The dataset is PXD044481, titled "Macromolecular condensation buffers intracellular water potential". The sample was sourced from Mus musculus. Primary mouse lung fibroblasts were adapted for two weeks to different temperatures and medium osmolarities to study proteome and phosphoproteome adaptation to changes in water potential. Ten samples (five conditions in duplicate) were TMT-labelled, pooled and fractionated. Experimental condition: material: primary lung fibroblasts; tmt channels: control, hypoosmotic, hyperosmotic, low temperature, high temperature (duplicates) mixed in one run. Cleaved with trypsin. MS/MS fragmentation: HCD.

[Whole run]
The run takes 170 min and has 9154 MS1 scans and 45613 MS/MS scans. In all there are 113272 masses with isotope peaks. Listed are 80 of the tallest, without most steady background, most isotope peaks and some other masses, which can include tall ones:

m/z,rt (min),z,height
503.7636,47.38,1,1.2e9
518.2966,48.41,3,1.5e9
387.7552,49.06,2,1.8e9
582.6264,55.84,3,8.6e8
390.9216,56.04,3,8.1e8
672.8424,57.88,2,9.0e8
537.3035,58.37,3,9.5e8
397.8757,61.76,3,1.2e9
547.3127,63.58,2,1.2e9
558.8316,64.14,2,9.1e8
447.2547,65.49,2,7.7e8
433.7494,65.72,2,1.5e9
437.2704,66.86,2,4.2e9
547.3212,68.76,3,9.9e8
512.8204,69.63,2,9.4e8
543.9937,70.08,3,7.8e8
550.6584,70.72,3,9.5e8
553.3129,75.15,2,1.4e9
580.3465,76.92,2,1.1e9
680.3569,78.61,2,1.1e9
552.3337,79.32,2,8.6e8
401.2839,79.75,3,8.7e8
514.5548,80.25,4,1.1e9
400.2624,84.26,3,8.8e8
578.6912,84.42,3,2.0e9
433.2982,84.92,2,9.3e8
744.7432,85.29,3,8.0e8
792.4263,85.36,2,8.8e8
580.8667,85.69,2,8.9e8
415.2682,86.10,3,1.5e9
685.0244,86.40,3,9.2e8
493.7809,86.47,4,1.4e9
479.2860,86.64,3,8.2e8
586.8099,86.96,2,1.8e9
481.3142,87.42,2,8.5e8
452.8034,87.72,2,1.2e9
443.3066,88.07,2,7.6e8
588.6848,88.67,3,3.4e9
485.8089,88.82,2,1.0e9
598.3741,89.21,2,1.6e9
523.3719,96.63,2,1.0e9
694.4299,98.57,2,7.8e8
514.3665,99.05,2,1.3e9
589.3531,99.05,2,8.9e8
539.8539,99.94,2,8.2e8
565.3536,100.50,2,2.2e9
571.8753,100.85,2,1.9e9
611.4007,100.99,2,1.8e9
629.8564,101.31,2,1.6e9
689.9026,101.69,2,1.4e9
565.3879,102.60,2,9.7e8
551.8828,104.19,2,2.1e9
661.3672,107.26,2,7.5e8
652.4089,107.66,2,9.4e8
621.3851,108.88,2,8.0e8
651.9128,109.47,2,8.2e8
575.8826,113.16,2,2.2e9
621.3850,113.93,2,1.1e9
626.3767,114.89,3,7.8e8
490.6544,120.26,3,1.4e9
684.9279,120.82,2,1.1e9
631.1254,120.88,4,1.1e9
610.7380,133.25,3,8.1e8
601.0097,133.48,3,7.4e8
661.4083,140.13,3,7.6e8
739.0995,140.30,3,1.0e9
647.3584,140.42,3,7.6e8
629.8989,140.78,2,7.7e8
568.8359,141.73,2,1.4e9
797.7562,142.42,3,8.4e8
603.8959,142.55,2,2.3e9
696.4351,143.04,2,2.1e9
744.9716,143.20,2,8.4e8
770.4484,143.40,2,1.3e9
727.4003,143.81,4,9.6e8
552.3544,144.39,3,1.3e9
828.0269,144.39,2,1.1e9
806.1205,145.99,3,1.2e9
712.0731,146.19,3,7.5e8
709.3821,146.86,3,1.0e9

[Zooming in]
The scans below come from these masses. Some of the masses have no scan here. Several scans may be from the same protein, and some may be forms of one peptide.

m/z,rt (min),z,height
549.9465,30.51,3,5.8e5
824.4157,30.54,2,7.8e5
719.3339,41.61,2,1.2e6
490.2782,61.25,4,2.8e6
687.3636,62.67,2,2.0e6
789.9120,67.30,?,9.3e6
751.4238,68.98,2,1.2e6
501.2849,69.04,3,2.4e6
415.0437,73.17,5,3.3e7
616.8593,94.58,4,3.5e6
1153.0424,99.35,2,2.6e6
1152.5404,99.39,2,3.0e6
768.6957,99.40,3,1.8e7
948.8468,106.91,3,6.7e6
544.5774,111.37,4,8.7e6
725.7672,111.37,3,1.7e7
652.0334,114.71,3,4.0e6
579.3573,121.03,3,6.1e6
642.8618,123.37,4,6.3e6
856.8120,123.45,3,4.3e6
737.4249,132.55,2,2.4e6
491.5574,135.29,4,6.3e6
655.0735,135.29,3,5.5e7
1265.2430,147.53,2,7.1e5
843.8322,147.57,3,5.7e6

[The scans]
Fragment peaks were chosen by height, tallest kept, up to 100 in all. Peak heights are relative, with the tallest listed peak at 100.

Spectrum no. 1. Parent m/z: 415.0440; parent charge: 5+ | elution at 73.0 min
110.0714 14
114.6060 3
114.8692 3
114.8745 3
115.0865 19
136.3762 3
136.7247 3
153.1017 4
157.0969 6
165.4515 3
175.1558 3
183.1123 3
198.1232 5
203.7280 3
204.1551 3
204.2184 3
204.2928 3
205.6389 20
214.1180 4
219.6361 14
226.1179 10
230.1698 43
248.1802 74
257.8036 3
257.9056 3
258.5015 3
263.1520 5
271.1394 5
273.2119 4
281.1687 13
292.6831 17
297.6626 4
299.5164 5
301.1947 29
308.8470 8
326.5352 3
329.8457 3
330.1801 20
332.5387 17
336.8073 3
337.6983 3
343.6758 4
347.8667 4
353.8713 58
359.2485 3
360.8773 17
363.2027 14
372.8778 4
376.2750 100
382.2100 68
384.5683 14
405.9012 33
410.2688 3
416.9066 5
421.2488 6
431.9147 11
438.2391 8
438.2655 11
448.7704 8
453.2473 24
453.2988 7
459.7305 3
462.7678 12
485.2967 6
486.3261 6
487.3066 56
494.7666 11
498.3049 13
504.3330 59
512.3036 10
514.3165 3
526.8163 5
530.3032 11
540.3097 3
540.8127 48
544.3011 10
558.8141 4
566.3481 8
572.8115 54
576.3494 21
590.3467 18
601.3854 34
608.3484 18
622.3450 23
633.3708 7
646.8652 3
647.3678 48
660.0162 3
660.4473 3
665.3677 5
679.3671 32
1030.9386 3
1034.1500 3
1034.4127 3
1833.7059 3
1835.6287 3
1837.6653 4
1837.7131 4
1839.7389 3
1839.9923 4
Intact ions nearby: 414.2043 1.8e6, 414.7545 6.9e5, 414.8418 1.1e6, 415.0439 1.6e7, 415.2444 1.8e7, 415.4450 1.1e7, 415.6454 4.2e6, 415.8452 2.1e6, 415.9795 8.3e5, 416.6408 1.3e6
Proposed peptide: not identified

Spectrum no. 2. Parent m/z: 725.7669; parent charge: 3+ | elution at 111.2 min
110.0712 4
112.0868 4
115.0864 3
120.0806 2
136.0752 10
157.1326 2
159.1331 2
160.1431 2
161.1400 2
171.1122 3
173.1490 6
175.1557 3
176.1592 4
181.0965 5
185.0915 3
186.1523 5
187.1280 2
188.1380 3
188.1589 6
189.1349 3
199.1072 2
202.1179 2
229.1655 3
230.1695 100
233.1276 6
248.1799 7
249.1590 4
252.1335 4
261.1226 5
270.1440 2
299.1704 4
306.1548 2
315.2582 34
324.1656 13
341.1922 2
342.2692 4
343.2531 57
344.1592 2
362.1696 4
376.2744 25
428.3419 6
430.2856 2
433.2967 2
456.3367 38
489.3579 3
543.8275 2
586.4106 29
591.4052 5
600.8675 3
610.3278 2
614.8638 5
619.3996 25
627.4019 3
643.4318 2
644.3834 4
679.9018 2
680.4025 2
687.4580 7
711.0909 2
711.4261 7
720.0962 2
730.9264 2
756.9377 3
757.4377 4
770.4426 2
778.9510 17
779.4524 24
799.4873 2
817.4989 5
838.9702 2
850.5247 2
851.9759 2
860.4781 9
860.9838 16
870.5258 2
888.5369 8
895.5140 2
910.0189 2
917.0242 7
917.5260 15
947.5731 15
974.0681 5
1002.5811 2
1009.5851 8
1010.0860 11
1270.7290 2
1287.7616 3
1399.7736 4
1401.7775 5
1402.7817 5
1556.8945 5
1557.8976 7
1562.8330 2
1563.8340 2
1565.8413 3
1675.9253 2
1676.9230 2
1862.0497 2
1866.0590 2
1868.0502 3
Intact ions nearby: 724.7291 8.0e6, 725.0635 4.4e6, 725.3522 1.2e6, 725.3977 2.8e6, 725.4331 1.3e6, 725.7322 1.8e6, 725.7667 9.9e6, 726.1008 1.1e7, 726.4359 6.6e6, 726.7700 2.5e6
Proposed peptide: [TMT6plex]-IIYPTAPSRPYTPLK[TMT6plex] [0.99]
Protein: Lysophospholipase-like protein 1 (Lyplal1, Q3UFF7)
Annotated peaks: 112.0868 -> Imm-R-17, 136.0752 -> Imm-Y, 171.1122 -> internal-PT-28, 181.0965 -> internal-PT-18, 185.0915 -> internal-PS, 199.1072 -> internal-PT, 230.1695 -> intact tag, 233.1276 -> internal-YP-28, 252.1335 -> internal-PTA-18, 261.1226 -> internal-YP, 270.1440 -> internal-PTA, 315.2582 -> a1, 341.1922 -> internal-PSR, 343.2531 -> b1, 344.1592 -> internal-YPT-18, 362.1696 -> internal-YPT, 376.2744 -> y1, 428.3419 -> a2, 456.3367 -> b2, 489.3579 -> y2, 543.8275 -> y7-17(2+), 586.4106 -> y3, 591.4052 -> a3, 610.3278 -> internal-PTAPSR, 614.8638 -> b9(2+), 619.3996 -> b3, 644.3834 -> y9(2+), 679.9018 -> y10(2+), 680.4025 -> y10(2+) M+1, 687.4580 -> y4, 720.0962 -> precursor-17(3+), 770.4426 -> y12-17(2+), 778.9510 -> y12(2+), 779.4524 -> y12(2+) M+1, 799.4873 -> b5-18, 817.4989 -> b5, 850.5247 -> y5, 851.9759 -> y13-17(2+), 860.4781 -> y13(2+), 860.9838 -> y13(2+) M+1, 870.5258 -> b6-18, 888.5369 -> b6, 917.0242 -> y14(2+), 917.5260 -> y14(2+) M+1, 947.5731 -> y6, 1270.7290 -> y9-17, 1287.7616 -> y9, 1556.8945 -> y12, 1557.8976 -> y12 M+1

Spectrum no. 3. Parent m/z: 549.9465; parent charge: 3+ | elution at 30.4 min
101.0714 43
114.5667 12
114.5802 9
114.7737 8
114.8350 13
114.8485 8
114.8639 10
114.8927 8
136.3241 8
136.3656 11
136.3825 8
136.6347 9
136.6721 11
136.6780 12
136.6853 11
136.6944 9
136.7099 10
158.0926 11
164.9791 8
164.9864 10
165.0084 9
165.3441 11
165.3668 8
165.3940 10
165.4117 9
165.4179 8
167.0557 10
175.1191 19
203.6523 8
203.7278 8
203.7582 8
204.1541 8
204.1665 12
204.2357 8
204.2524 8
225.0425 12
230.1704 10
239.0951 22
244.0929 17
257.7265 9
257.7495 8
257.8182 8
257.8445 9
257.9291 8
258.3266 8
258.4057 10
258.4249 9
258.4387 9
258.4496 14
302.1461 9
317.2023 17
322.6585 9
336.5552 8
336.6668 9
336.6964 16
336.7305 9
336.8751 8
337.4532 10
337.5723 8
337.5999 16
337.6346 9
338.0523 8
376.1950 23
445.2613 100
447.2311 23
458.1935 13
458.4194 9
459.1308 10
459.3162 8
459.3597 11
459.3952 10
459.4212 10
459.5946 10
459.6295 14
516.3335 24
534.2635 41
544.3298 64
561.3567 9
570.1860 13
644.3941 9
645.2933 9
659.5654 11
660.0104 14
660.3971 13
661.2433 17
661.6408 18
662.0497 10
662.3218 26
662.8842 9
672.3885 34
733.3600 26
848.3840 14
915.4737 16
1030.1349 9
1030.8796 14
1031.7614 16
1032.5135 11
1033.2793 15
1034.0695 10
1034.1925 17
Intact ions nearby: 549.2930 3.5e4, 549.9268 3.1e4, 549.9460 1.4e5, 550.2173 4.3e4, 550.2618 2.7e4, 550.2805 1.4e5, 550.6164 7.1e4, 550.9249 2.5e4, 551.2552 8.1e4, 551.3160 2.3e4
Proposed peptide: [TMT6plex]-SQVQQDAQSAGGSR [0.99]
Protein: Latent-transforming growth factor beta-binding protein 1 (Ltbp1, Q8CG19)
Annotated peaks: 101.0714 -> Imm-Q, 158.0926 -> y1-17, 175.1191 -> y1, 230.1704 -> intact tag, 302.1461 -> y3-17, 317.2023 -> b1, 322.6585 -> y7-18(2+), 376.1950 -> y4, 445.2613 -> b2, 447.2311 -> y5, 516.3335 -> a3, 534.2635 -> y6, 544.3298 -> b3, 644.3941 -> a4, 645.2933 -> y7-17, 662.3218 -> y7, 672.3885 -> b4, 733.3600 -> y8, 848.3840 -> y9, 915.4737 -> b6

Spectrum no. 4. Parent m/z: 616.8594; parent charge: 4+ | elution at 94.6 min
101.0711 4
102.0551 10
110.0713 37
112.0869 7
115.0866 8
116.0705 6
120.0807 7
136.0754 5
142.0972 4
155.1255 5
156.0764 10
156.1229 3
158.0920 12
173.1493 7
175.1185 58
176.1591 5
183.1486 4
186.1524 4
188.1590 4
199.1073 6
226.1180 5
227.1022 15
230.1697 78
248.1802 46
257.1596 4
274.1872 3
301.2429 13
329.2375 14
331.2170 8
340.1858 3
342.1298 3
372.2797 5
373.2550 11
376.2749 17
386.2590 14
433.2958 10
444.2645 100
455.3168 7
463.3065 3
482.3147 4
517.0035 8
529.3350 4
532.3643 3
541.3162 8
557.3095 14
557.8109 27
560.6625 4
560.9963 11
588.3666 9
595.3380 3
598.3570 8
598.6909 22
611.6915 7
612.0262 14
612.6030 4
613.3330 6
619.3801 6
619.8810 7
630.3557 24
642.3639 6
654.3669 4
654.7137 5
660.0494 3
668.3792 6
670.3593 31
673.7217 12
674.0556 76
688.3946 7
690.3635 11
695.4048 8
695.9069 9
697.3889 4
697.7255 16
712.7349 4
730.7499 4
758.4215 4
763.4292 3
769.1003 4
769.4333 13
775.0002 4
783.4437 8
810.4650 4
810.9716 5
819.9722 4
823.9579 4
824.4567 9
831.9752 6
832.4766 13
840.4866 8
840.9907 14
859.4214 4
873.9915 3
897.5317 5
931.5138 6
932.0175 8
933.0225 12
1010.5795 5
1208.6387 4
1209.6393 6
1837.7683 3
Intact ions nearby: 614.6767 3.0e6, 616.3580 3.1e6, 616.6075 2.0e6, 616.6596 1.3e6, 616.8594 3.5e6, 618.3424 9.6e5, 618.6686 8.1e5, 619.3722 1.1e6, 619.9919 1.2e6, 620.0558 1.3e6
Proposed peptide: [TMT6plex]-VDPELPK[TMT6plex]PLRNDQEVVR selected as M+2 [0.99]
Protein: Nestin (Nes, Q6P5H2)
Annotated peaks: 101.0711 -> Imm-Q, 102.0551 -> Imm-E, 112.0869 -> Imm-R-17, 158.0920 -> y1-17, 175.1185 -> y1, 230.1697 -> intact tag, 257.1596 -> y2-17, 274.1872 -> y2, 301.2429 -> a1, 329.2375 -> b1, 340.1858 -> internal-PEL, 342.1298 -> internal-DPE, 373.2550 -> y3, 444.2645 -> b2, 541.3162 -> b3, 560.6625 -> y12(3+), 560.9963 -> y12(3+) M+1, 598.3570 -> y13(3+), 598.6909 -> y13(3+) M+1, 611.6915 -> b12(3+), 612.0262 -> b12(3+) M+1, 613.3330 -> y10(2+), 619.3801 -> b7(2+), 619.8810 -> b7(2+) M+1, 630.3557 -> y5, 642.3639 -> a4, 670.3593 -> b4, 673.7217 -> y15(3+), 674.0556 -> y15(3+) M+1, 697.3889 -> b14(3+), 697.7255 -> b14(3+) M+1, 783.4437 -> b5, 831.9752 -> y12-17(2+), 832.4766 -> y12-17(2+) M+1, 840.4866 -> y12(2+), 840.9907 -> y12(2+) M+1, 859.4214 -> y7, 1208.6387 -> y10-17, 1209.6393 -> y10-17 M+1

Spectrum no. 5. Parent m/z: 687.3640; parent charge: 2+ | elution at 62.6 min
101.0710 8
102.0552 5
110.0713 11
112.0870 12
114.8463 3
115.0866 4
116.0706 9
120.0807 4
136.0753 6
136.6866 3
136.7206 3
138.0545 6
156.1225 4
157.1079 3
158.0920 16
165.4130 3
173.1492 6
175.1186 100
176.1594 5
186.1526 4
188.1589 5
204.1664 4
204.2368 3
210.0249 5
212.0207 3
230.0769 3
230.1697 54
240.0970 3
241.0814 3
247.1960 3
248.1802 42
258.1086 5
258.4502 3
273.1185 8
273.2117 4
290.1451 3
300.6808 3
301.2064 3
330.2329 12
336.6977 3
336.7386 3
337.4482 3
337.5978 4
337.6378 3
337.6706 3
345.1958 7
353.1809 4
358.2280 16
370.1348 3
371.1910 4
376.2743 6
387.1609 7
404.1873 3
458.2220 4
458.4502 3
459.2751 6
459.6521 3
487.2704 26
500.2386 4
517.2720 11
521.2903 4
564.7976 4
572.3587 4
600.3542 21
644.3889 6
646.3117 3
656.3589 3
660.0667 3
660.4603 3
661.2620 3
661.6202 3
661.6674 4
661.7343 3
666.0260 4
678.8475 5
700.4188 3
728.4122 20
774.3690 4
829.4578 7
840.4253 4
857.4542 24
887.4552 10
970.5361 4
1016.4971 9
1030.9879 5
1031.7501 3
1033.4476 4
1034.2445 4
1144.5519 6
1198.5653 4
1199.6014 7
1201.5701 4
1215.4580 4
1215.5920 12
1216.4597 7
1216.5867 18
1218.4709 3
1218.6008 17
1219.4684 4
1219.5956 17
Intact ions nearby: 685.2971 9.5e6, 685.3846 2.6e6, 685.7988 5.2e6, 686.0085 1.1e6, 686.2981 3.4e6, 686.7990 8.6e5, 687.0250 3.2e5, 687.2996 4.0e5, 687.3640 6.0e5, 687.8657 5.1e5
Proposed peptide: [TMT6plex]-QELQELNDR [0.99]
Protein: Peripherin (Prph, P15331)
Annotated peaks: 101.0710 -> Imm-Q, 102.0552 -> Imm-E, 112.0870 -> Imm-R-17, 157.1079 -> y1-18, 158.0920 -> y1-17, 175.1186 -> y1, 230.0769 -> internal-ND, 230.1697 -> intact tag, 240.0970 -> internal-QE-18, 258.1086 -> internal-QE, 273.1185 -> y2-17, 290.1451 -> y2, 330.2329 -> a1, 353.1809 -> internal-ELQ-18, 358.2280 -> b1, 371.1910 -> internal-ELQ, 387.1609 -> y3-17, 404.1873 -> y3, 459.2751 -> a2, 487.2704 -> b2, 517.2720 -> y4, 572.3587 -> a3, 600.3542 -> b3, 646.3117 -> y5, 678.8475 -> precursor-17(2+), 700.4188 -> a4, 728.4122 -> b4, 774.3690 -> y6, 829.4578 -> a5, 840.4253 -> b5-17, 857.4542 -> b5, 887.4552 -> y7, 970.5361 -> b6, 1016.4971 -> y8, 1199.6014 -> b8

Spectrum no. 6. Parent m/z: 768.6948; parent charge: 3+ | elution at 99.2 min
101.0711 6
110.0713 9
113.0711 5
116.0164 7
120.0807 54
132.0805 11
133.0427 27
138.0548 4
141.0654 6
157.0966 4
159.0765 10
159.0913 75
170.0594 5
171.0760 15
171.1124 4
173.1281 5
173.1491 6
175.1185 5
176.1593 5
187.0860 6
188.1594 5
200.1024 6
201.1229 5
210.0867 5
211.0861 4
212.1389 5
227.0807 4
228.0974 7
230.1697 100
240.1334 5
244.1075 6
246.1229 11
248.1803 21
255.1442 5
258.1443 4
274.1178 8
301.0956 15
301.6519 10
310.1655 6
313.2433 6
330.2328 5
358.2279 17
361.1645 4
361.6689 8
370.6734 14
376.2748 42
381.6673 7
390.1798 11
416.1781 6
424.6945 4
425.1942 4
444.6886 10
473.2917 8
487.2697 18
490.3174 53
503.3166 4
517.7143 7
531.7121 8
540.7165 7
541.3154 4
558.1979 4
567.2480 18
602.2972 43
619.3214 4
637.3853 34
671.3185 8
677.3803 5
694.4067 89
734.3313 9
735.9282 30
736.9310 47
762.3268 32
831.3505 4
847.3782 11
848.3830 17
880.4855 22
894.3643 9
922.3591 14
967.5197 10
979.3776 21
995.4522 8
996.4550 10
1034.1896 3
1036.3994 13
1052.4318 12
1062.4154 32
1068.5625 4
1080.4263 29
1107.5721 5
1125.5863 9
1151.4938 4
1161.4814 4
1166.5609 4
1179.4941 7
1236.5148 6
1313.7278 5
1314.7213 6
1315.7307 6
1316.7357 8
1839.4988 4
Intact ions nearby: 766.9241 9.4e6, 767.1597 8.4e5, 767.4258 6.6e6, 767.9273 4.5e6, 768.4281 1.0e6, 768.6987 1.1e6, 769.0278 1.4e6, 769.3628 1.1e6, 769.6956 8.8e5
Proposed peptide: [TMT6plex]-QEDC[Carbamidomethyl]C[Carbamidomethyl]GTVGTSWGFNK[TMT6plex] [0.99]
Protein: Latent-transforming growth factor beta-binding protein 1 (Ltbp1, Q8CG19)
Annotated peaks: 101.0711 -> Imm-Q, 120.0807 -> Imm-F, 133.0427 -> Imm-C(cam), 141.0654 -> internal-GT-18, 157.0966 -> internal-VG, 159.0765 -> internal-GT, 159.0913 -> Imm-W, 173.1281 -> internal-TV-28, 201.1229 -> internal-TV, 230.1697 -> intact tag, 240.1334 -> internal-GTV-18, 244.1075 -> internal-WG, 246.1229 -> internal-SW-28, 258.1443 -> internal-GTV, 274.1178 -> internal-SW, 330.2328 -> a1, 358.2279 -> b1, 376.2748 -> y1, 473.2917 -> y2-17, 487.2697 -> b2, 490.3174 -> y2, 602.2972 -> b3, 637.3853 -> y3, 677.3803 -> y4-17, 694.4067 -> y4, 734.3313 -> a4, 762.3268 -> b4, 880.4855 -> y5, 894.3643 -> a5, 922.3591 -> b5, 967.5197 -> y6, 979.3776 -> b6, 1052.4318 -> a7, 1062.4154 -> b7-18, 1068.5625 -> y7, 1080.4263 -> b7, 1107.5721 -> y8-18, 1125.5863 -> y8, 1151.4938 -> a8, 1161.4814 -> b8-18, 1179.4941 -> b8, 1236.5148 -> b9

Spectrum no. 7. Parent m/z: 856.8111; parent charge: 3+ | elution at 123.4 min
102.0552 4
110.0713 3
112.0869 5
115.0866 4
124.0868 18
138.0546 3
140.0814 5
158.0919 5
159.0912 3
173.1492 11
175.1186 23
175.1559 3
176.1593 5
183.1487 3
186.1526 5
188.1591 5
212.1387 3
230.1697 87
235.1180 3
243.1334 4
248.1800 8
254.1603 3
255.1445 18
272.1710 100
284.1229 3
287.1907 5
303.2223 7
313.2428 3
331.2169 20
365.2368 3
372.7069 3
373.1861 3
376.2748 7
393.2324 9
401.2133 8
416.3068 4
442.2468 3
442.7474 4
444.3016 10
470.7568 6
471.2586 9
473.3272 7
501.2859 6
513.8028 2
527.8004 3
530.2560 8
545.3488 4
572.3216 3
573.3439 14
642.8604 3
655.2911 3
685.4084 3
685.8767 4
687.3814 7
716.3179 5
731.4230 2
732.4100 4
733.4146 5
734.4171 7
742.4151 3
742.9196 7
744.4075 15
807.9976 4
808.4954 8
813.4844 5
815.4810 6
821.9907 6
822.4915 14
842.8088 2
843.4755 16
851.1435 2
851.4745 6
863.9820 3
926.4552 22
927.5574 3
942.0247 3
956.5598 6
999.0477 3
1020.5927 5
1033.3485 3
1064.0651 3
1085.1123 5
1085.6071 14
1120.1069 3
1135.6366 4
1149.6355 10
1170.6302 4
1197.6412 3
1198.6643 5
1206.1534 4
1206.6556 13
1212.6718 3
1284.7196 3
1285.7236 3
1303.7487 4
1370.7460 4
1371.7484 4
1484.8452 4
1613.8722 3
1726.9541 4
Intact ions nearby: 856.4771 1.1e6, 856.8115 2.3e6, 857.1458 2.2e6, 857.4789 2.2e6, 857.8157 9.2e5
Proposed peptide: [TMT6plex]-TLENGVLELSK[TMT6plex]PLGEEEPR [0.99]
Protein: Nestin (Nes, Q6P5H2)
Annotated peaks: 102.0552 -> Imm-E, 112.0869 -> Imm-R-17, 158.0919 -> y1-17, 175.1186 -> y1, 230.1697 -> intact tag, 243.1334 -> internal-LE, 254.1603 -> y2-18, 255.1445 -> y2-17, 272.1710 -> y2, 303.2223 -> a1, 331.2169 -> b1, 401.2133 -> y3, 416.3068 -> a2, 444.3016 -> b2, 530.2560 -> y4, 545.3488 -> a3, 573.3439 -> b3, 655.2911 -> internal-PLGEEE, 685.8767 -> y10(2+), 687.3814 -> b4, 716.3179 -> y6, 733.4146 -> y11-18(2+), 742.4151 -> y11(2+), 744.4075 -> b5, 813.4844 -> b11-17(2+), 815.4810 -> a6, 821.9907 -> b11(2+), 843.4755 -> b6, 851.1435 -> precursor-17(3+), 851.4745 -> precursor-17(3+) M+1, 926.4552 -> y8, 956.5598 -> b7, 1085.6071 -> b8, 1284.7196 -> precursor(2+), 1285.7236 -> b10, 1370.7460 -> y10, 1371.7484 -> y10 M+1

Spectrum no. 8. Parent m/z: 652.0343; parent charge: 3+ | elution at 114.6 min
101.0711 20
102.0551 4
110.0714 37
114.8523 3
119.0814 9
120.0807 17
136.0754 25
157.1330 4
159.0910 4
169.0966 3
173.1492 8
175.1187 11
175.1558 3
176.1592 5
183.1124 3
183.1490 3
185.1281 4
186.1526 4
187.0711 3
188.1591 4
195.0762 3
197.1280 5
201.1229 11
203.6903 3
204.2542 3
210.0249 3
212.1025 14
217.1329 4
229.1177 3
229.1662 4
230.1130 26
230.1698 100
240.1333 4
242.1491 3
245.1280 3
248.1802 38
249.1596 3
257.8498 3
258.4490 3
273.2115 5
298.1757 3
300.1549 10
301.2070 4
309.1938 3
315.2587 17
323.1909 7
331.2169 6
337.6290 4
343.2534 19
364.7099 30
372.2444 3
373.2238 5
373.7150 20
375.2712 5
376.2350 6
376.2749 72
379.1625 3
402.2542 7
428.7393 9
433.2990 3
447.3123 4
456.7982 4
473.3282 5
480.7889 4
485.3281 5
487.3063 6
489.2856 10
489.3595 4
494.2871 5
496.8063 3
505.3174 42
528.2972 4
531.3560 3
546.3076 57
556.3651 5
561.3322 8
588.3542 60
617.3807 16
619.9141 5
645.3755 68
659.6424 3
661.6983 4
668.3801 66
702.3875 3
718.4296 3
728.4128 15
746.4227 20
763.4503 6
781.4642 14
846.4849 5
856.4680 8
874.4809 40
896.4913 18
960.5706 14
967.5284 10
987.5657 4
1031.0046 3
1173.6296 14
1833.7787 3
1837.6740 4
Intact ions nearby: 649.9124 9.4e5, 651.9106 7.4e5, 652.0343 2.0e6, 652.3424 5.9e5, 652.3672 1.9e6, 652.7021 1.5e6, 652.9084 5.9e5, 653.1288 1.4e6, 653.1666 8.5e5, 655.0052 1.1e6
Proposed peptide: [TMT6plex]-TASGVTQLADIYEK[TMT6plex] [0.99]
Protein: Voltage-dependent calcium channel subunit alpha-2/delta-1 (Cacna2d1, O08532)
Annotated peaks: 101.0711 -> Imm-Q, 102.0551 -> Imm-E, 136.0754 -> Imm-Y, 157.1330 -> internal-LA-28, 183.1124 -> internal-VT-18, 185.1281 -> internal-LA, 187.0711 -> internal-AD, 201.1229 -> internal-VT, 212.1025 -> internal-TQ-18, 229.1177 -> internal-DI, 230.1130 -> internal-TQ, 230.1698 -> intact tag, 242.1491 -> internal-QL, 300.1549 -> internal-LAD, 331.2169 -> b1, 376.2749 -> y1, 402.2542 -> b2, 487.3063 -> y2-18, 489.2856 -> b3, 505.3174 -> y2, 528.2972 -> b4-18, 546.3076 -> b4, 617.3807 -> a5, 645.3755 -> b5, 668.3801 -> y3, 718.4296 -> a6, 728.4128 -> b6-18, 746.4227 -> b6, 763.4503 -> y4-18, 781.4642 -> y4, 846.4849 -> a7, 856.4680 -> b7-18, 874.4809 -> b7, 896.4913 -> y5, 967.5284 -> y6, 987.5657 -> b8, 1173.6296 -> b10

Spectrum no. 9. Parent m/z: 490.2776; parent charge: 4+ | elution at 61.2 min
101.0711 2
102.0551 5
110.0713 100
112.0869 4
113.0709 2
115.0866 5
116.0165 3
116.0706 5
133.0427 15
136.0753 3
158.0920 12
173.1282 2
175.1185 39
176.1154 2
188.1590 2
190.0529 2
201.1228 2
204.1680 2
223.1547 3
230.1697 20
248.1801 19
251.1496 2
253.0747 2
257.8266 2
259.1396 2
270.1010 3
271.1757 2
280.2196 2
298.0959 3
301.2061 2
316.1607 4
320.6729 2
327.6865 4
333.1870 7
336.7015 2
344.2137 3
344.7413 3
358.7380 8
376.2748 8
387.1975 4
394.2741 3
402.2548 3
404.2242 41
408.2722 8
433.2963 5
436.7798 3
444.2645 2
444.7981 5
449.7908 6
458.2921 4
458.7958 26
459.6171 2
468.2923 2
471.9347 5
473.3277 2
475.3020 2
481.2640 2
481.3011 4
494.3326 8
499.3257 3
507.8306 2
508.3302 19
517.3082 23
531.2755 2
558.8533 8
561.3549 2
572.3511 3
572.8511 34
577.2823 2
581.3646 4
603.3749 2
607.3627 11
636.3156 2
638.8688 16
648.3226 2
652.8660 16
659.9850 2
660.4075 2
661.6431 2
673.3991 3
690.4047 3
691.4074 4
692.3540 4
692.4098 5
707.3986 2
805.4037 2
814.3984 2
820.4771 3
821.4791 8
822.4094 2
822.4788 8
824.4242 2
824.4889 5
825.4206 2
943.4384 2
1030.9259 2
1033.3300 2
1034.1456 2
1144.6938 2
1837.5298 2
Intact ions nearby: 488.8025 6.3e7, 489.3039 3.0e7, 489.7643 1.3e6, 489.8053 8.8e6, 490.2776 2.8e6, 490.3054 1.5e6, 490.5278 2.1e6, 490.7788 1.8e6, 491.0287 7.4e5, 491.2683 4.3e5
Proposed peptide: [TMT6plex]-K[TMT6plex]EVTVEC[Carbamidomethyl]HIAGTR [0.99]
Protein: Sodium/potassium-transporting ATPase subunit beta-3 (Atp1b3, P97370)
Annotated peaks: 102.0551 -> Imm-E, 110.0713 -> Imm-H, 112.0869 -> Imm-R-17, 133.0427 -> Imm-C(cam), 158.0920 -> y1-17, 173.1282 -> internal-VT-28, 175.1185 -> y1, 201.1228 -> internal-VT, 223.1547 -> internal-HI-28, 230.1697 -> intact tag, 251.1496 -> internal-HI, 259.1396 -> y2-17, 270.1010 -> internal-C[Carbamidomethyl]H-28, 298.0959 -> internal-C[Carbamidomethyl]H, 316.1607 -> y3-17, 327.6865 -> y6(2+), 333.1870 -> y3, 358.7380 -> b2(2+), 387.1975 -> y4-17, 404.2242 -> y4, 408.2722 -> b3(2+), 449.7908 -> b4-18(2+), 458.7958 -> b4(2+), 481.2640 -> b8(3+), 499.3257 -> b5-18(2+), 508.3302 -> b5(2+), 517.3082 -> y5, 572.8511 -> b6(2+), 652.8660 -> b7(2+), 814.3984 -> y7, 943.4384 -> y8, 1144.6938 -> b6

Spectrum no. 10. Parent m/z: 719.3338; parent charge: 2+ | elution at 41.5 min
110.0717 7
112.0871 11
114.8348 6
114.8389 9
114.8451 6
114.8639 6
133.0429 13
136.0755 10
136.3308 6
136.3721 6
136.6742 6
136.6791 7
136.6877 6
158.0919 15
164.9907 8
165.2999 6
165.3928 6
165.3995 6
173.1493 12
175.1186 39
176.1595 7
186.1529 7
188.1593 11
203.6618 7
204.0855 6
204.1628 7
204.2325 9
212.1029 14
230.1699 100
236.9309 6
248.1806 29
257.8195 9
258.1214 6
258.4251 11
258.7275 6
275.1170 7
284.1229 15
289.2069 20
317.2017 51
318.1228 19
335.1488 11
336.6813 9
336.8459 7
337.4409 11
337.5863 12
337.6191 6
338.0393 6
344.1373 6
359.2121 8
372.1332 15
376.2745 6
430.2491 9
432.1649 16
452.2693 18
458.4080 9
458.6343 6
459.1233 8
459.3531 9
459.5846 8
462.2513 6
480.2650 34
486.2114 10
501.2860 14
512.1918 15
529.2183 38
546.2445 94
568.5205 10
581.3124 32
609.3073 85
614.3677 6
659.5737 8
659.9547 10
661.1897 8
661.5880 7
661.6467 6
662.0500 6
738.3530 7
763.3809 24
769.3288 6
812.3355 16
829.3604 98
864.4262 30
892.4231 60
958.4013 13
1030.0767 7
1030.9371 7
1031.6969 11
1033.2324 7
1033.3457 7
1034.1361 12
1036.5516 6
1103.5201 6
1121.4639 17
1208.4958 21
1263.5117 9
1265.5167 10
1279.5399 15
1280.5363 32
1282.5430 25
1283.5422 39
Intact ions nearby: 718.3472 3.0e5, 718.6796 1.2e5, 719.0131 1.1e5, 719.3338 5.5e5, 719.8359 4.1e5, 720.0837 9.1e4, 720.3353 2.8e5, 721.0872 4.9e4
Proposed peptide: [TMT6plex]-SYEPGEPNC[Carbamidomethyl]R [0.99]
Protein: RNA-binding region-containing protein 3 (Rnpc3, Q3UZ01)
Annotated peaks: 112.0871 -> Imm-R-17, 133.0429 -> Imm-C(cam), 136.0755 -> Imm-Y, 158.0919 -> y1-17, 175.1186 -> y1, 212.1029 -> internal-PN, 230.1699 -> intact tag, 284.1229 -> internal-EPG, 289.2069 -> a1, 317.2017 -> b1, 318.1228 -> y2-17, 335.1488 -> y2, 372.1332 -> internal-PNC[Carbamidomethyl], 432.1649 -> y3-17, 452.2693 -> a2, 462.2513 -> b2-18, 480.2650 -> b2, 529.2183 -> y4-17, 546.2445 -> y4, 581.3124 -> a3, 609.3073 -> b3, 763.3809 -> b5, 812.3355 -> y7-17, 829.3604 -> y7, 864.4262 -> a6, 892.4231 -> b6, 958.4013 -> y8, 1103.5201 -> b8, 1121.4639 -> y9

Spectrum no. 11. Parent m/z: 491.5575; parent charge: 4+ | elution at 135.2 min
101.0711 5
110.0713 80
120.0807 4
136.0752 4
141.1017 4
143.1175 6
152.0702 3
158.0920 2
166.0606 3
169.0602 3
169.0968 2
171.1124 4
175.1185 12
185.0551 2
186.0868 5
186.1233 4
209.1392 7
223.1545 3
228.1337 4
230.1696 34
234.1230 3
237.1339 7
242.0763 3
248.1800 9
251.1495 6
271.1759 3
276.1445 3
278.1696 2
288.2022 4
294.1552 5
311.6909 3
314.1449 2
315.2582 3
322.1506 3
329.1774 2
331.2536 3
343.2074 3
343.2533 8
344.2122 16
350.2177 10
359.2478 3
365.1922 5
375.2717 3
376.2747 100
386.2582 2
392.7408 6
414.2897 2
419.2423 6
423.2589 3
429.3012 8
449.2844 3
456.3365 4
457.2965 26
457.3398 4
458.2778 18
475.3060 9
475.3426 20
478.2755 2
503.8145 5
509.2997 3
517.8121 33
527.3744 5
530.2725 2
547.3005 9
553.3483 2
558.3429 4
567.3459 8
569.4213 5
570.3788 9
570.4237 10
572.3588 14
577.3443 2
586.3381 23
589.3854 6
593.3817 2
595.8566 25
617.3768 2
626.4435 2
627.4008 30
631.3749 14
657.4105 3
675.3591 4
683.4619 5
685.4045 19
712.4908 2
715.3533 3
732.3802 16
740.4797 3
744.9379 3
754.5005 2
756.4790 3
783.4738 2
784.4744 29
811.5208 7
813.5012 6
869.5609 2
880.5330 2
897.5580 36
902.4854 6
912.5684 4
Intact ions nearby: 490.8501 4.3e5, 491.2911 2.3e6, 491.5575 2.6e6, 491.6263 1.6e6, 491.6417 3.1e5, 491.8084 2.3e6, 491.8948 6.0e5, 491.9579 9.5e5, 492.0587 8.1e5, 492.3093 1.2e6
Proposed peptide: [TMT6plex]-LDQVVIHVGALNVK[TMT6plex] [0.99]
Protein: N-acetylneuraminate lyase (Npl, Q9DCJ9)
Annotated peaks: 101.0711 -> Imm-Q, 110.0713 -> Imm-H, 209.1392 -> internal-HV-28, 223.1545 -> internal-IH-28, 228.1337 -> internal-QV, 230.1696 -> intact tag, 237.1339 -> internal-HV, 251.1495 -> internal-IH, 294.1552 -> internal-HVG, 315.2582 -> a1, 343.2533 -> b1, 350.2177 -> internal-VIH, 359.2478 -> y1-17, 365.1922 -> internal-HVGA, 376.2747 -> y1, 449.2844 -> internal-VVIH, 458.2778 -> b2, 475.3426 -> y2, 509.2997 -> b7-17(2+), 517.8121 -> b7(2+), 558.3429 -> a3, 567.3459 -> b8(2+), 572.3588 -> y3-17, 586.3381 -> b3, 589.3854 -> y3, 595.8566 -> b9(2+), 631.3749 -> b10(2+), 657.4105 -> a4, 685.4045 -> b4, 744.9379 -> b12(2+), 756.4790 -> y5-17, 784.4744 -> b5, 813.5012 -> y6-17, 869.5609 -> a6, 880.5330 -> b6-17, 897.5580 -> b6, 912.5684 -> y7-17
Probably co-isolated: [TMT6plex]-NLLGLGQQMLR [z=3] - 175.1185 -> y1, 288.2022 -> y2, 419.2423 -> y3, 457.2965 -> b2, 547.3005 -> y4, 570.3788 -> b3, 627.4008 -> b4, 675.3591 -> y5, 732.3802 -> y6, 740.4797 -> b5, 902.4854 -> y8

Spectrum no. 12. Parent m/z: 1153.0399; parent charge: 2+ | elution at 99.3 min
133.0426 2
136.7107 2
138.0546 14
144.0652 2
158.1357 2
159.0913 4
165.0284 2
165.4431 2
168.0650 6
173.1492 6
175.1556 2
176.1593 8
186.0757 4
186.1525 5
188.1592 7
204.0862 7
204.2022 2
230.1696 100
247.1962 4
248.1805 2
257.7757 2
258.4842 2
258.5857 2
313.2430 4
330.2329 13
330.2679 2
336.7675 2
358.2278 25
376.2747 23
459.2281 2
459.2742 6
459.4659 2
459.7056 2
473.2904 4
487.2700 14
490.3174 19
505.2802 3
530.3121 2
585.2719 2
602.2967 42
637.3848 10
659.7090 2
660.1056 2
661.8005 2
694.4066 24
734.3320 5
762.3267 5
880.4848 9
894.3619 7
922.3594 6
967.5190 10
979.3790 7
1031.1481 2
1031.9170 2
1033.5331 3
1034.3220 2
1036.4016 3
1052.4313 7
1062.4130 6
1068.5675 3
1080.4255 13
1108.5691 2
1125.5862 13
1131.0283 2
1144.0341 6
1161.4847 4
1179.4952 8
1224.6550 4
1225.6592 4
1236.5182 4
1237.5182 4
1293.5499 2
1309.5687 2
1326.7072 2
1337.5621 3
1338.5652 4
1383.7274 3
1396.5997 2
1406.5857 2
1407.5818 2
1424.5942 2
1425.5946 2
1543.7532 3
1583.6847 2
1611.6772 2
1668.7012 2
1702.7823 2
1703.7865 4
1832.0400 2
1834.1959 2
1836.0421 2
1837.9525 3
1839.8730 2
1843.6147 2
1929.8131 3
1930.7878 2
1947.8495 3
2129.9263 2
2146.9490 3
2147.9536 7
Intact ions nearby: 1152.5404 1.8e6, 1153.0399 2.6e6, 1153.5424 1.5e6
Proposed peptide: [TMT6plex]-QEDC[Carbamidomethyl]C[Carbamidomethyl]GTVGTSWGFNK[TMT6plex] selected as M+1 [0.99]
Protein: Latent-transforming growth factor beta-binding protein 1 (Ltbp1, Q8CG19)
Annotated peaks: 133.0426 -> Imm-C(cam), 159.0913 -> Imm-W, 230.1696 -> intact tag, 330.2329 -> a1, 358.2278 -> b1, 376.2747 -> y1, 459.2742 -> a2, 473.2904 -> y2-17, 487.2700 -> b2, 490.3174 -> y2, 585.2719 -> b3-17, 602.2967 -> b3, 637.3848 -> y3, 694.4066 -> y4, 734.3320 -> a4, 762.3267 -> b4, 880.4848 -> y5, 894.3619 -> a5, 922.3594 -> b5, 967.5190 -> y6, 979.3790 -> b6, 1052.4313 -> a7, 1062.4130 -> b7-18, 1068.5675 -> y7, 1080.4255 -> b7, 1108.5691 -> y8-17, 1125.5862 -> y8, 1144.0341 -> precursor-17(2+), 1161.4847 -> b8-18, 1179.4952 -> b8, 1224.6550 -> y9, 1225.6592 -> y9 M+1, 1236.5182 -> b9, 1237.5182 -> b9 M+1, 1309.5687 -> a10, 1337.5621 -> b10, 1338.5652 -> b10 M+1, 1396.5997 -> a11, 1406.5857 -> b11-18, 1407.5818 -> b11-18 M+1, 1424.5942 -> b11, 1425.5946 -> b11 M+1, 1702.7823 -> y13, 1703.7865 -> y13 M+1, 1929.8131 -> y15-17

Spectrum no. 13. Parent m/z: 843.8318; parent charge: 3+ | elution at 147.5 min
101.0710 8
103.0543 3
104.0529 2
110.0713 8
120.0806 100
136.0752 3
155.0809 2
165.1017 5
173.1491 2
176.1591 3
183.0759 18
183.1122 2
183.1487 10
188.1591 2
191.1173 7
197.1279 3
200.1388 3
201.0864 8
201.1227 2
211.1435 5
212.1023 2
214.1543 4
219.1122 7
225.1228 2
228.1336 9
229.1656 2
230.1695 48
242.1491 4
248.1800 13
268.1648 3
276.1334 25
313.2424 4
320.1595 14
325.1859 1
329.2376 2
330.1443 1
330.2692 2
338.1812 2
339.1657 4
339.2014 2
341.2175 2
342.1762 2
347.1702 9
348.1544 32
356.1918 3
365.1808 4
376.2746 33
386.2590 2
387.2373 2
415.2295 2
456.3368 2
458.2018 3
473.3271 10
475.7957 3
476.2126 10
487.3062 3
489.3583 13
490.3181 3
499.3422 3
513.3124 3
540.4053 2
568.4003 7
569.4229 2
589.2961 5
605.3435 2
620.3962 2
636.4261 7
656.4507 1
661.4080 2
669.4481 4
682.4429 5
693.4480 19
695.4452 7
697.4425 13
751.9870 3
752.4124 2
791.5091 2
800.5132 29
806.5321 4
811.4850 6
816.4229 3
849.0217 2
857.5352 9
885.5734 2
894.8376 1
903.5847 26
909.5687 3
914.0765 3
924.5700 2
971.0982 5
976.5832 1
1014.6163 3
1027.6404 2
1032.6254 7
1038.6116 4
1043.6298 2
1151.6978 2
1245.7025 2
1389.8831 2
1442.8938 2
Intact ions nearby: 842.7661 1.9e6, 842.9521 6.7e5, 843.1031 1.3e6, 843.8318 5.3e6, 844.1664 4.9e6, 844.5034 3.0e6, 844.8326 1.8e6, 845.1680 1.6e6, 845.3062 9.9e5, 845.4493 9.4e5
Proposed peptide: [Acetyl]-SAFQINLNPLK[TMT6plex]EPLGFIK[TMT6plex] [0.99]
Protein: Synaptophysin-like protein 1 (Sypl1, O09117)
Annotated peaks: 101.0710 -> Imm-Q, 120.0806 -> Imm-F, 183.0759 -> b2-18, 183.1487 -> internal-PL-28, 191.1173 -> internal-AF-28, 200.1388 -> internal-IN-28, 201.0864 -> b2, 211.1435 -> internal-PL, 212.1023 -> internal-NP, 214.1543 -> internal-QI-28, 219.1122 -> internal-AF, 228.1336 -> internal-IN, 230.1695 -> intact tag, 242.1491 -> internal-QI, 268.1648 -> internal-PLG, 276.1334 -> internal-FQ, 320.1595 -> a3, 325.1859 -> internal-LNP, 330.1443 -> b3-18, 341.2175 -> internal-INL, 342.1762 -> internal-NLN, 347.1702 -> internal-AFQ, 348.1544 -> b3, 356.1918 -> internal-QIN, 376.2746 -> y1, 415.2295 -> internal-PLGF, 458.2018 -> b4-18, 476.2126 -> b4, 487.3062 -> internal-K[TMT6plex]E, 489.3583 -> y2, 568.4003 -> internal-PLK[TMT6plex], 589.2961 -> b5, 636.4261 -> y3, 682.4429 -> internal-NPLK[TMT6plex], 693.4480 -> y4, 695.4452 -> y8(2+), 697.4425 -> internal-PLK[TMT6plex]E, 751.9870 -> y9(2+), 791.5091 -> y10-18(2+), 800.5132 -> y10(2+), 806.5321 -> y5, 816.4229 -> b7, 849.0217 -> y11-17(2+), 857.5352 -> y11(2+), 903.5847 -> y6, 914.0765 -> y12(2+), 971.0982 -> y13(2+), 1014.6163 -> y7-18, 1027.6404 -> y14(2+), 1032.6254 -> y7, 1389.8831 -> y8

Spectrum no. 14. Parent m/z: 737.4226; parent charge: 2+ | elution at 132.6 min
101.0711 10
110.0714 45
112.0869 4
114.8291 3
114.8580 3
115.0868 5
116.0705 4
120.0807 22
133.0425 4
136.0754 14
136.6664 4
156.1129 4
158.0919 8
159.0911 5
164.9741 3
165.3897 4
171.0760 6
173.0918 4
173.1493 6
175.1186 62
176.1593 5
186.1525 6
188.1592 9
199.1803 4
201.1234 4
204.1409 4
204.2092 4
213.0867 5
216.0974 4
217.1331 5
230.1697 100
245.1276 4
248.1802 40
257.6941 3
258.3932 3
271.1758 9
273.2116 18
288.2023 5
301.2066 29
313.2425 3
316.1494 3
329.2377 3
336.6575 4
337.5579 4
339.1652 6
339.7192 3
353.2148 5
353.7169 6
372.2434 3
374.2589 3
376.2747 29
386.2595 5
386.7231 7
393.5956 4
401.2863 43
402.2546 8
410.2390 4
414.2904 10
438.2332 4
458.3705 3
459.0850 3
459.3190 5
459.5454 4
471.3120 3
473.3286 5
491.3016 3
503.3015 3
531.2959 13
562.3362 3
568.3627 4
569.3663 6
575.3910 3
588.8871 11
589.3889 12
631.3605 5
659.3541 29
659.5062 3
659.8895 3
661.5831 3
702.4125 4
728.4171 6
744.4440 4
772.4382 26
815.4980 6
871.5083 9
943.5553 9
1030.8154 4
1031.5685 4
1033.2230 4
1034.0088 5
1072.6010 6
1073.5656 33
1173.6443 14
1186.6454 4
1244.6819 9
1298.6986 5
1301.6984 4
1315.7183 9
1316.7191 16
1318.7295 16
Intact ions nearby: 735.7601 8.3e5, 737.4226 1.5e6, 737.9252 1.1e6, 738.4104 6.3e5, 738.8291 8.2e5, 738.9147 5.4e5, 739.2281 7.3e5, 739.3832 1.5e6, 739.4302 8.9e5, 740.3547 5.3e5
Proposed peptide: [TMT6plex]-ATEQLVSDILR [0.99]
Protein: YEATS domain-containing protein 2 (Yeats2, Q3TUF7)
Annotated peaks: 101.0711 -> Imm-Q, 112.0869 -> Imm-R-17, 158.0919 -> y1-17, 175.1186 -> y1, 230.1697 -> intact tag, 271.1758 -> y2-17, 273.2116 -> a1, 288.2023 -> y2, 301.2066 -> b1, 316.1494 -> internal-SDI, 374.2589 -> a2, 401.2863 -> y3, 402.2546 -> b2, 503.3015 -> a3, 531.2959 -> b3, 631.3605 -> a4, 659.3541 -> b4, 702.4125 -> y6, 728.4171 -> precursor-18(2+), 744.4440 -> a5, 772.4382 -> b5, 815.4980 -> y7, 871.5083 -> b6, 943.5553 -> y8, 1072.6010 -> y9, 1073.5656 -> b8, 1173.6443 -> y10, 1186.6454 -> b9

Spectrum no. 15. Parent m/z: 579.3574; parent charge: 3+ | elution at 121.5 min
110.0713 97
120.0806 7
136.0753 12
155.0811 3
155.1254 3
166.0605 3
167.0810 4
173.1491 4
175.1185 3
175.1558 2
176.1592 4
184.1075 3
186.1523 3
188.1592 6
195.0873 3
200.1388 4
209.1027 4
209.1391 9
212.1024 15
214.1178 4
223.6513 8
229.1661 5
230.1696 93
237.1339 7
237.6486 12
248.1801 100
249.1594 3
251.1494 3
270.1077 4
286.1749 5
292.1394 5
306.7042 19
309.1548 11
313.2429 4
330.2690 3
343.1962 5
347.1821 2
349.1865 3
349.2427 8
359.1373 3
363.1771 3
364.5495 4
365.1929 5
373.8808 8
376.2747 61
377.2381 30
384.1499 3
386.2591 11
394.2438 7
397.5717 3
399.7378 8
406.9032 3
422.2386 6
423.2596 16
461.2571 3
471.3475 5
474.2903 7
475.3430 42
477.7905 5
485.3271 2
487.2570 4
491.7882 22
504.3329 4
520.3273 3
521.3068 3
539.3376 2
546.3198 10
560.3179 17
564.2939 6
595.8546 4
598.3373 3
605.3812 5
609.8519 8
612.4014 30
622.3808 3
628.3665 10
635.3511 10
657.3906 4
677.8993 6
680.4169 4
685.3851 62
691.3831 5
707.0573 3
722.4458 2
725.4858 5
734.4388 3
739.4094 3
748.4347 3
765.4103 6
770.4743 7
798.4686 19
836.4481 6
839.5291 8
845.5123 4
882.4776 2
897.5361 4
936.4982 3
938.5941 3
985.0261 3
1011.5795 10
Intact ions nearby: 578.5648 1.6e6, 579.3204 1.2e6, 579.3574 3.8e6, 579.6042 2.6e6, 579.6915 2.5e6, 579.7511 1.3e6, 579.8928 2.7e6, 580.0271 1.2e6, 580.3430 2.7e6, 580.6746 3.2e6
Proposed peptide: [TMT6plex]-FPPNIVNIHVK[TMT6plex] [0.99]
Protein: Latent-transforming growth factor beta-binding protein 1 (Ltbp1, Q8CG19)
Annotated peaks: 110.0713 -> Imm-H, 120.0806 -> Imm-F, 230.1696 -> intact tag, 306.7042 -> y3(2+), 309.1548 -> internal-PPN, 349.2427 -> a1, 365.1929 -> internal-NIH, 376.2747 -> y1, 377.2381 -> b1, 422.2386 -> internal-PPNI, 474.2903 -> b2, 475.3430 -> y2, 521.3068 -> internal-PPNIV, 612.4014 -> y3, 635.3511 -> internal-PPNIVN, 657.3906 -> a4, 680.4169 -> y10(2+), 685.3851 -> b4, 725.4858 -> y4, 770.4743 -> a5, 798.4686 -> b5, 839.5291 -> y5, 897.5361 -> b6, 938.5941 -> y6, 1011.5795 -> b7

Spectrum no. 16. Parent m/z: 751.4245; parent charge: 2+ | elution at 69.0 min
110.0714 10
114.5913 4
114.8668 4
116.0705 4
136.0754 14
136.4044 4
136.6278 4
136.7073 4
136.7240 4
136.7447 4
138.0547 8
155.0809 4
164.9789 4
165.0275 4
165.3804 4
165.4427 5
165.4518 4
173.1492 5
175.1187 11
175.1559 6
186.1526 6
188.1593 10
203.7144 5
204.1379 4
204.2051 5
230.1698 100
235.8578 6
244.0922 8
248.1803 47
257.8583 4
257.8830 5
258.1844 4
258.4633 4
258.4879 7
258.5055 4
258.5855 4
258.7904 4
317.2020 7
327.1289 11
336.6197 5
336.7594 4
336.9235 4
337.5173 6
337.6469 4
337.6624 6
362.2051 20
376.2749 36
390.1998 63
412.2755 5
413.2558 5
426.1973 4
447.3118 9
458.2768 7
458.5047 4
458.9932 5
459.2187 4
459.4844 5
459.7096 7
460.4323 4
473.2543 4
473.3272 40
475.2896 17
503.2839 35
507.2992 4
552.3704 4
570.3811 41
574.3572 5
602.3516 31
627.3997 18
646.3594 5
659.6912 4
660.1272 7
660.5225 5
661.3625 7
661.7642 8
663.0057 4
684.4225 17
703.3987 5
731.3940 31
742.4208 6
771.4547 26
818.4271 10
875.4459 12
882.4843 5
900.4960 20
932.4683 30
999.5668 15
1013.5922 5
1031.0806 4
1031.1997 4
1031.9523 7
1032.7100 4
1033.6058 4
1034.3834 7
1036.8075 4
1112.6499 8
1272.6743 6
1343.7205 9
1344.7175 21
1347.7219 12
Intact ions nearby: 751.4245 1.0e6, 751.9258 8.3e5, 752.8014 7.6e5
Proposed peptide: [TMT6plex]-C[Carbamidomethyl]IVESGGPPK[TMT6plex] [0.99]
Protein: Neogenin (Neo1, P97798)
Annotated peaks: 155.0809 -> internal-GP, 230.1698 -> intact tag, 362.2051 -> a1, 376.2749 -> y1, 390.1998 -> b1, 473.3272 -> y2, 475.2896 -> a2, 503.2839 -> b2, 552.3704 -> y3-18, 570.3811 -> y3, 574.3572 -> a3, 602.3516 -> b3, 627.3997 -> y4, 684.4225 -> y5, 703.3987 -> a4, 731.3940 -> b4, 742.4208 -> precursor-18(2+), 771.4547 -> y6, 818.4271 -> b5, 875.4459 -> b6, 882.4843 -> y7-18, 900.4960 -> y7, 932.4683 -> b7, 999.5668 -> y8, 1112.6499 -> y9

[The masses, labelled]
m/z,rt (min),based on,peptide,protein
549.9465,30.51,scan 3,[TMT6plex]-SQVQQDAQSAGGSR,Ltbp1
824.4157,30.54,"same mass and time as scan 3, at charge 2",[TMT6plex]-SQVQQDAQSAGGSR,Ltbp1
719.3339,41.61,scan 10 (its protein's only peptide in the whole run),[TMT6plex]-SYEPGEPNC[Carbamidomethyl]R,Rnpc3 (rests on one peptide)
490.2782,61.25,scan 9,[TMT6plex]-K[TMT6plex]EVTVEC[Carbamidomethyl]HIAGTR,Atp1b3
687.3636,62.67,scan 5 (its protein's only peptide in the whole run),[TMT6plex]-QELQELNDR,Prph (rests on one peptide)
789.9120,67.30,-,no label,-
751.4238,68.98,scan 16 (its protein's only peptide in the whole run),[TMT6plex]-C[Carbamidomethyl]IVESGGPPK[TMT6plex],Neo1 (rests on one peptide)
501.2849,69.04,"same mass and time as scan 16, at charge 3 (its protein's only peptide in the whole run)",[TMT6plex]-C[Carbamidomethyl]IVESGGPPK[TMT6plex],Neo1 (rests on one peptide)
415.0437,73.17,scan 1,no label,-
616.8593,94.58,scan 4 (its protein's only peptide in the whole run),[TMT6plex]-VDPELPK[TMT6plex]PLRNDQEVVR selected as M+2,Nes (rests on one peptide)
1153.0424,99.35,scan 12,[TMT6plex]-QEDC[Carbamidomethyl]C[Carbamidomethyl]GTVGTSWGFNK[TMT6plex] selected as M+1,Ltbp1
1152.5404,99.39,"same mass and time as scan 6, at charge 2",[TMT6plex]-QEDC[Carbamidomethyl]C[Carbamidomethyl]GTVGTSWGFNK[TMT6plex],Ltbp1
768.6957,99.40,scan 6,[TMT6plex]-QEDC[Carbamidomethyl]C[Carbamidomethyl]GTVGTSWGFNK[TMT6plex],Ltbp1
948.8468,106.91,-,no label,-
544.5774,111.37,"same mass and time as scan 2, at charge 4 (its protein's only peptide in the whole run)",[TMT6plex]-IIYPTAPSRPYTPLK[TMT6plex],Lyplal1 (rests on one peptide)
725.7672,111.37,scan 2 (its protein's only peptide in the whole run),[TMT6plex]-IIYPTAPSRPYTPLK[TMT6plex],Lyplal1 (rests on one peptide)
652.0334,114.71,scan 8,[TMT6plex]-TASGVTQLADIYEK[TMT6plex],Cacna2d1
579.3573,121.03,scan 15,[TMT6plex]-FPPNIVNIHVK[TMT6plex],Ltbp1
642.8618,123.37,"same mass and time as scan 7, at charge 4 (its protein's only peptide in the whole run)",[TMT6plex]-TLENGVLELSK[TMT6plex]PLGEEEPR,Nes (rests on one peptide)
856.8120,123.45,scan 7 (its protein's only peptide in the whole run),[TMT6plex]-TLENGVLELSK[TMT6plex]PLGEEEPR,Nes (rests on one peptide)
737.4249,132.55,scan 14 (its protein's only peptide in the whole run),[TMT6plex]-ATEQLVSDILR,Yeats2 (rests on one peptide)
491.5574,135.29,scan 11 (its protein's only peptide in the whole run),[TMT6plex]-LDQVVIHVGALNVK[TMT6plex],Npl (rests on one peptide)
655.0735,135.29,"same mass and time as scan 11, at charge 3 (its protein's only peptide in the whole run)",[TMT6plex]-LDQVVIHVGALNVK[TMT6plex],Npl (rests on one peptide)
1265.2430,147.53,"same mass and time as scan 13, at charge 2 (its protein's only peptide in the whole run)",[Acetyl]-SAFQINLNPLK[TMT6plex]EPLGFIK[TMT6plex],Sypl1 (rests on one peptide)
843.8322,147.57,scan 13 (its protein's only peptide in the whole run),[Acetyl]-SAFQINLNPLK[TMT6plex]EPLGFIK[TMT6plex],Sypl1 (rests on one peptide)

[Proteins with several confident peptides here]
- Scans 3, 6, 12 and 15: 3 peptides of Latent-transforming growth factor beta-binding protein 1 (Ltbp1, Q8CG19). These scans cover residues 135-148, 470-480 and 570-585 of its 1712 residues.
- Scans 4 and 7: 2 peptides of Nestin (Nes, Q6P5H2). These scans cover residues 597-615 and 1067-1083 of its 1864 residues.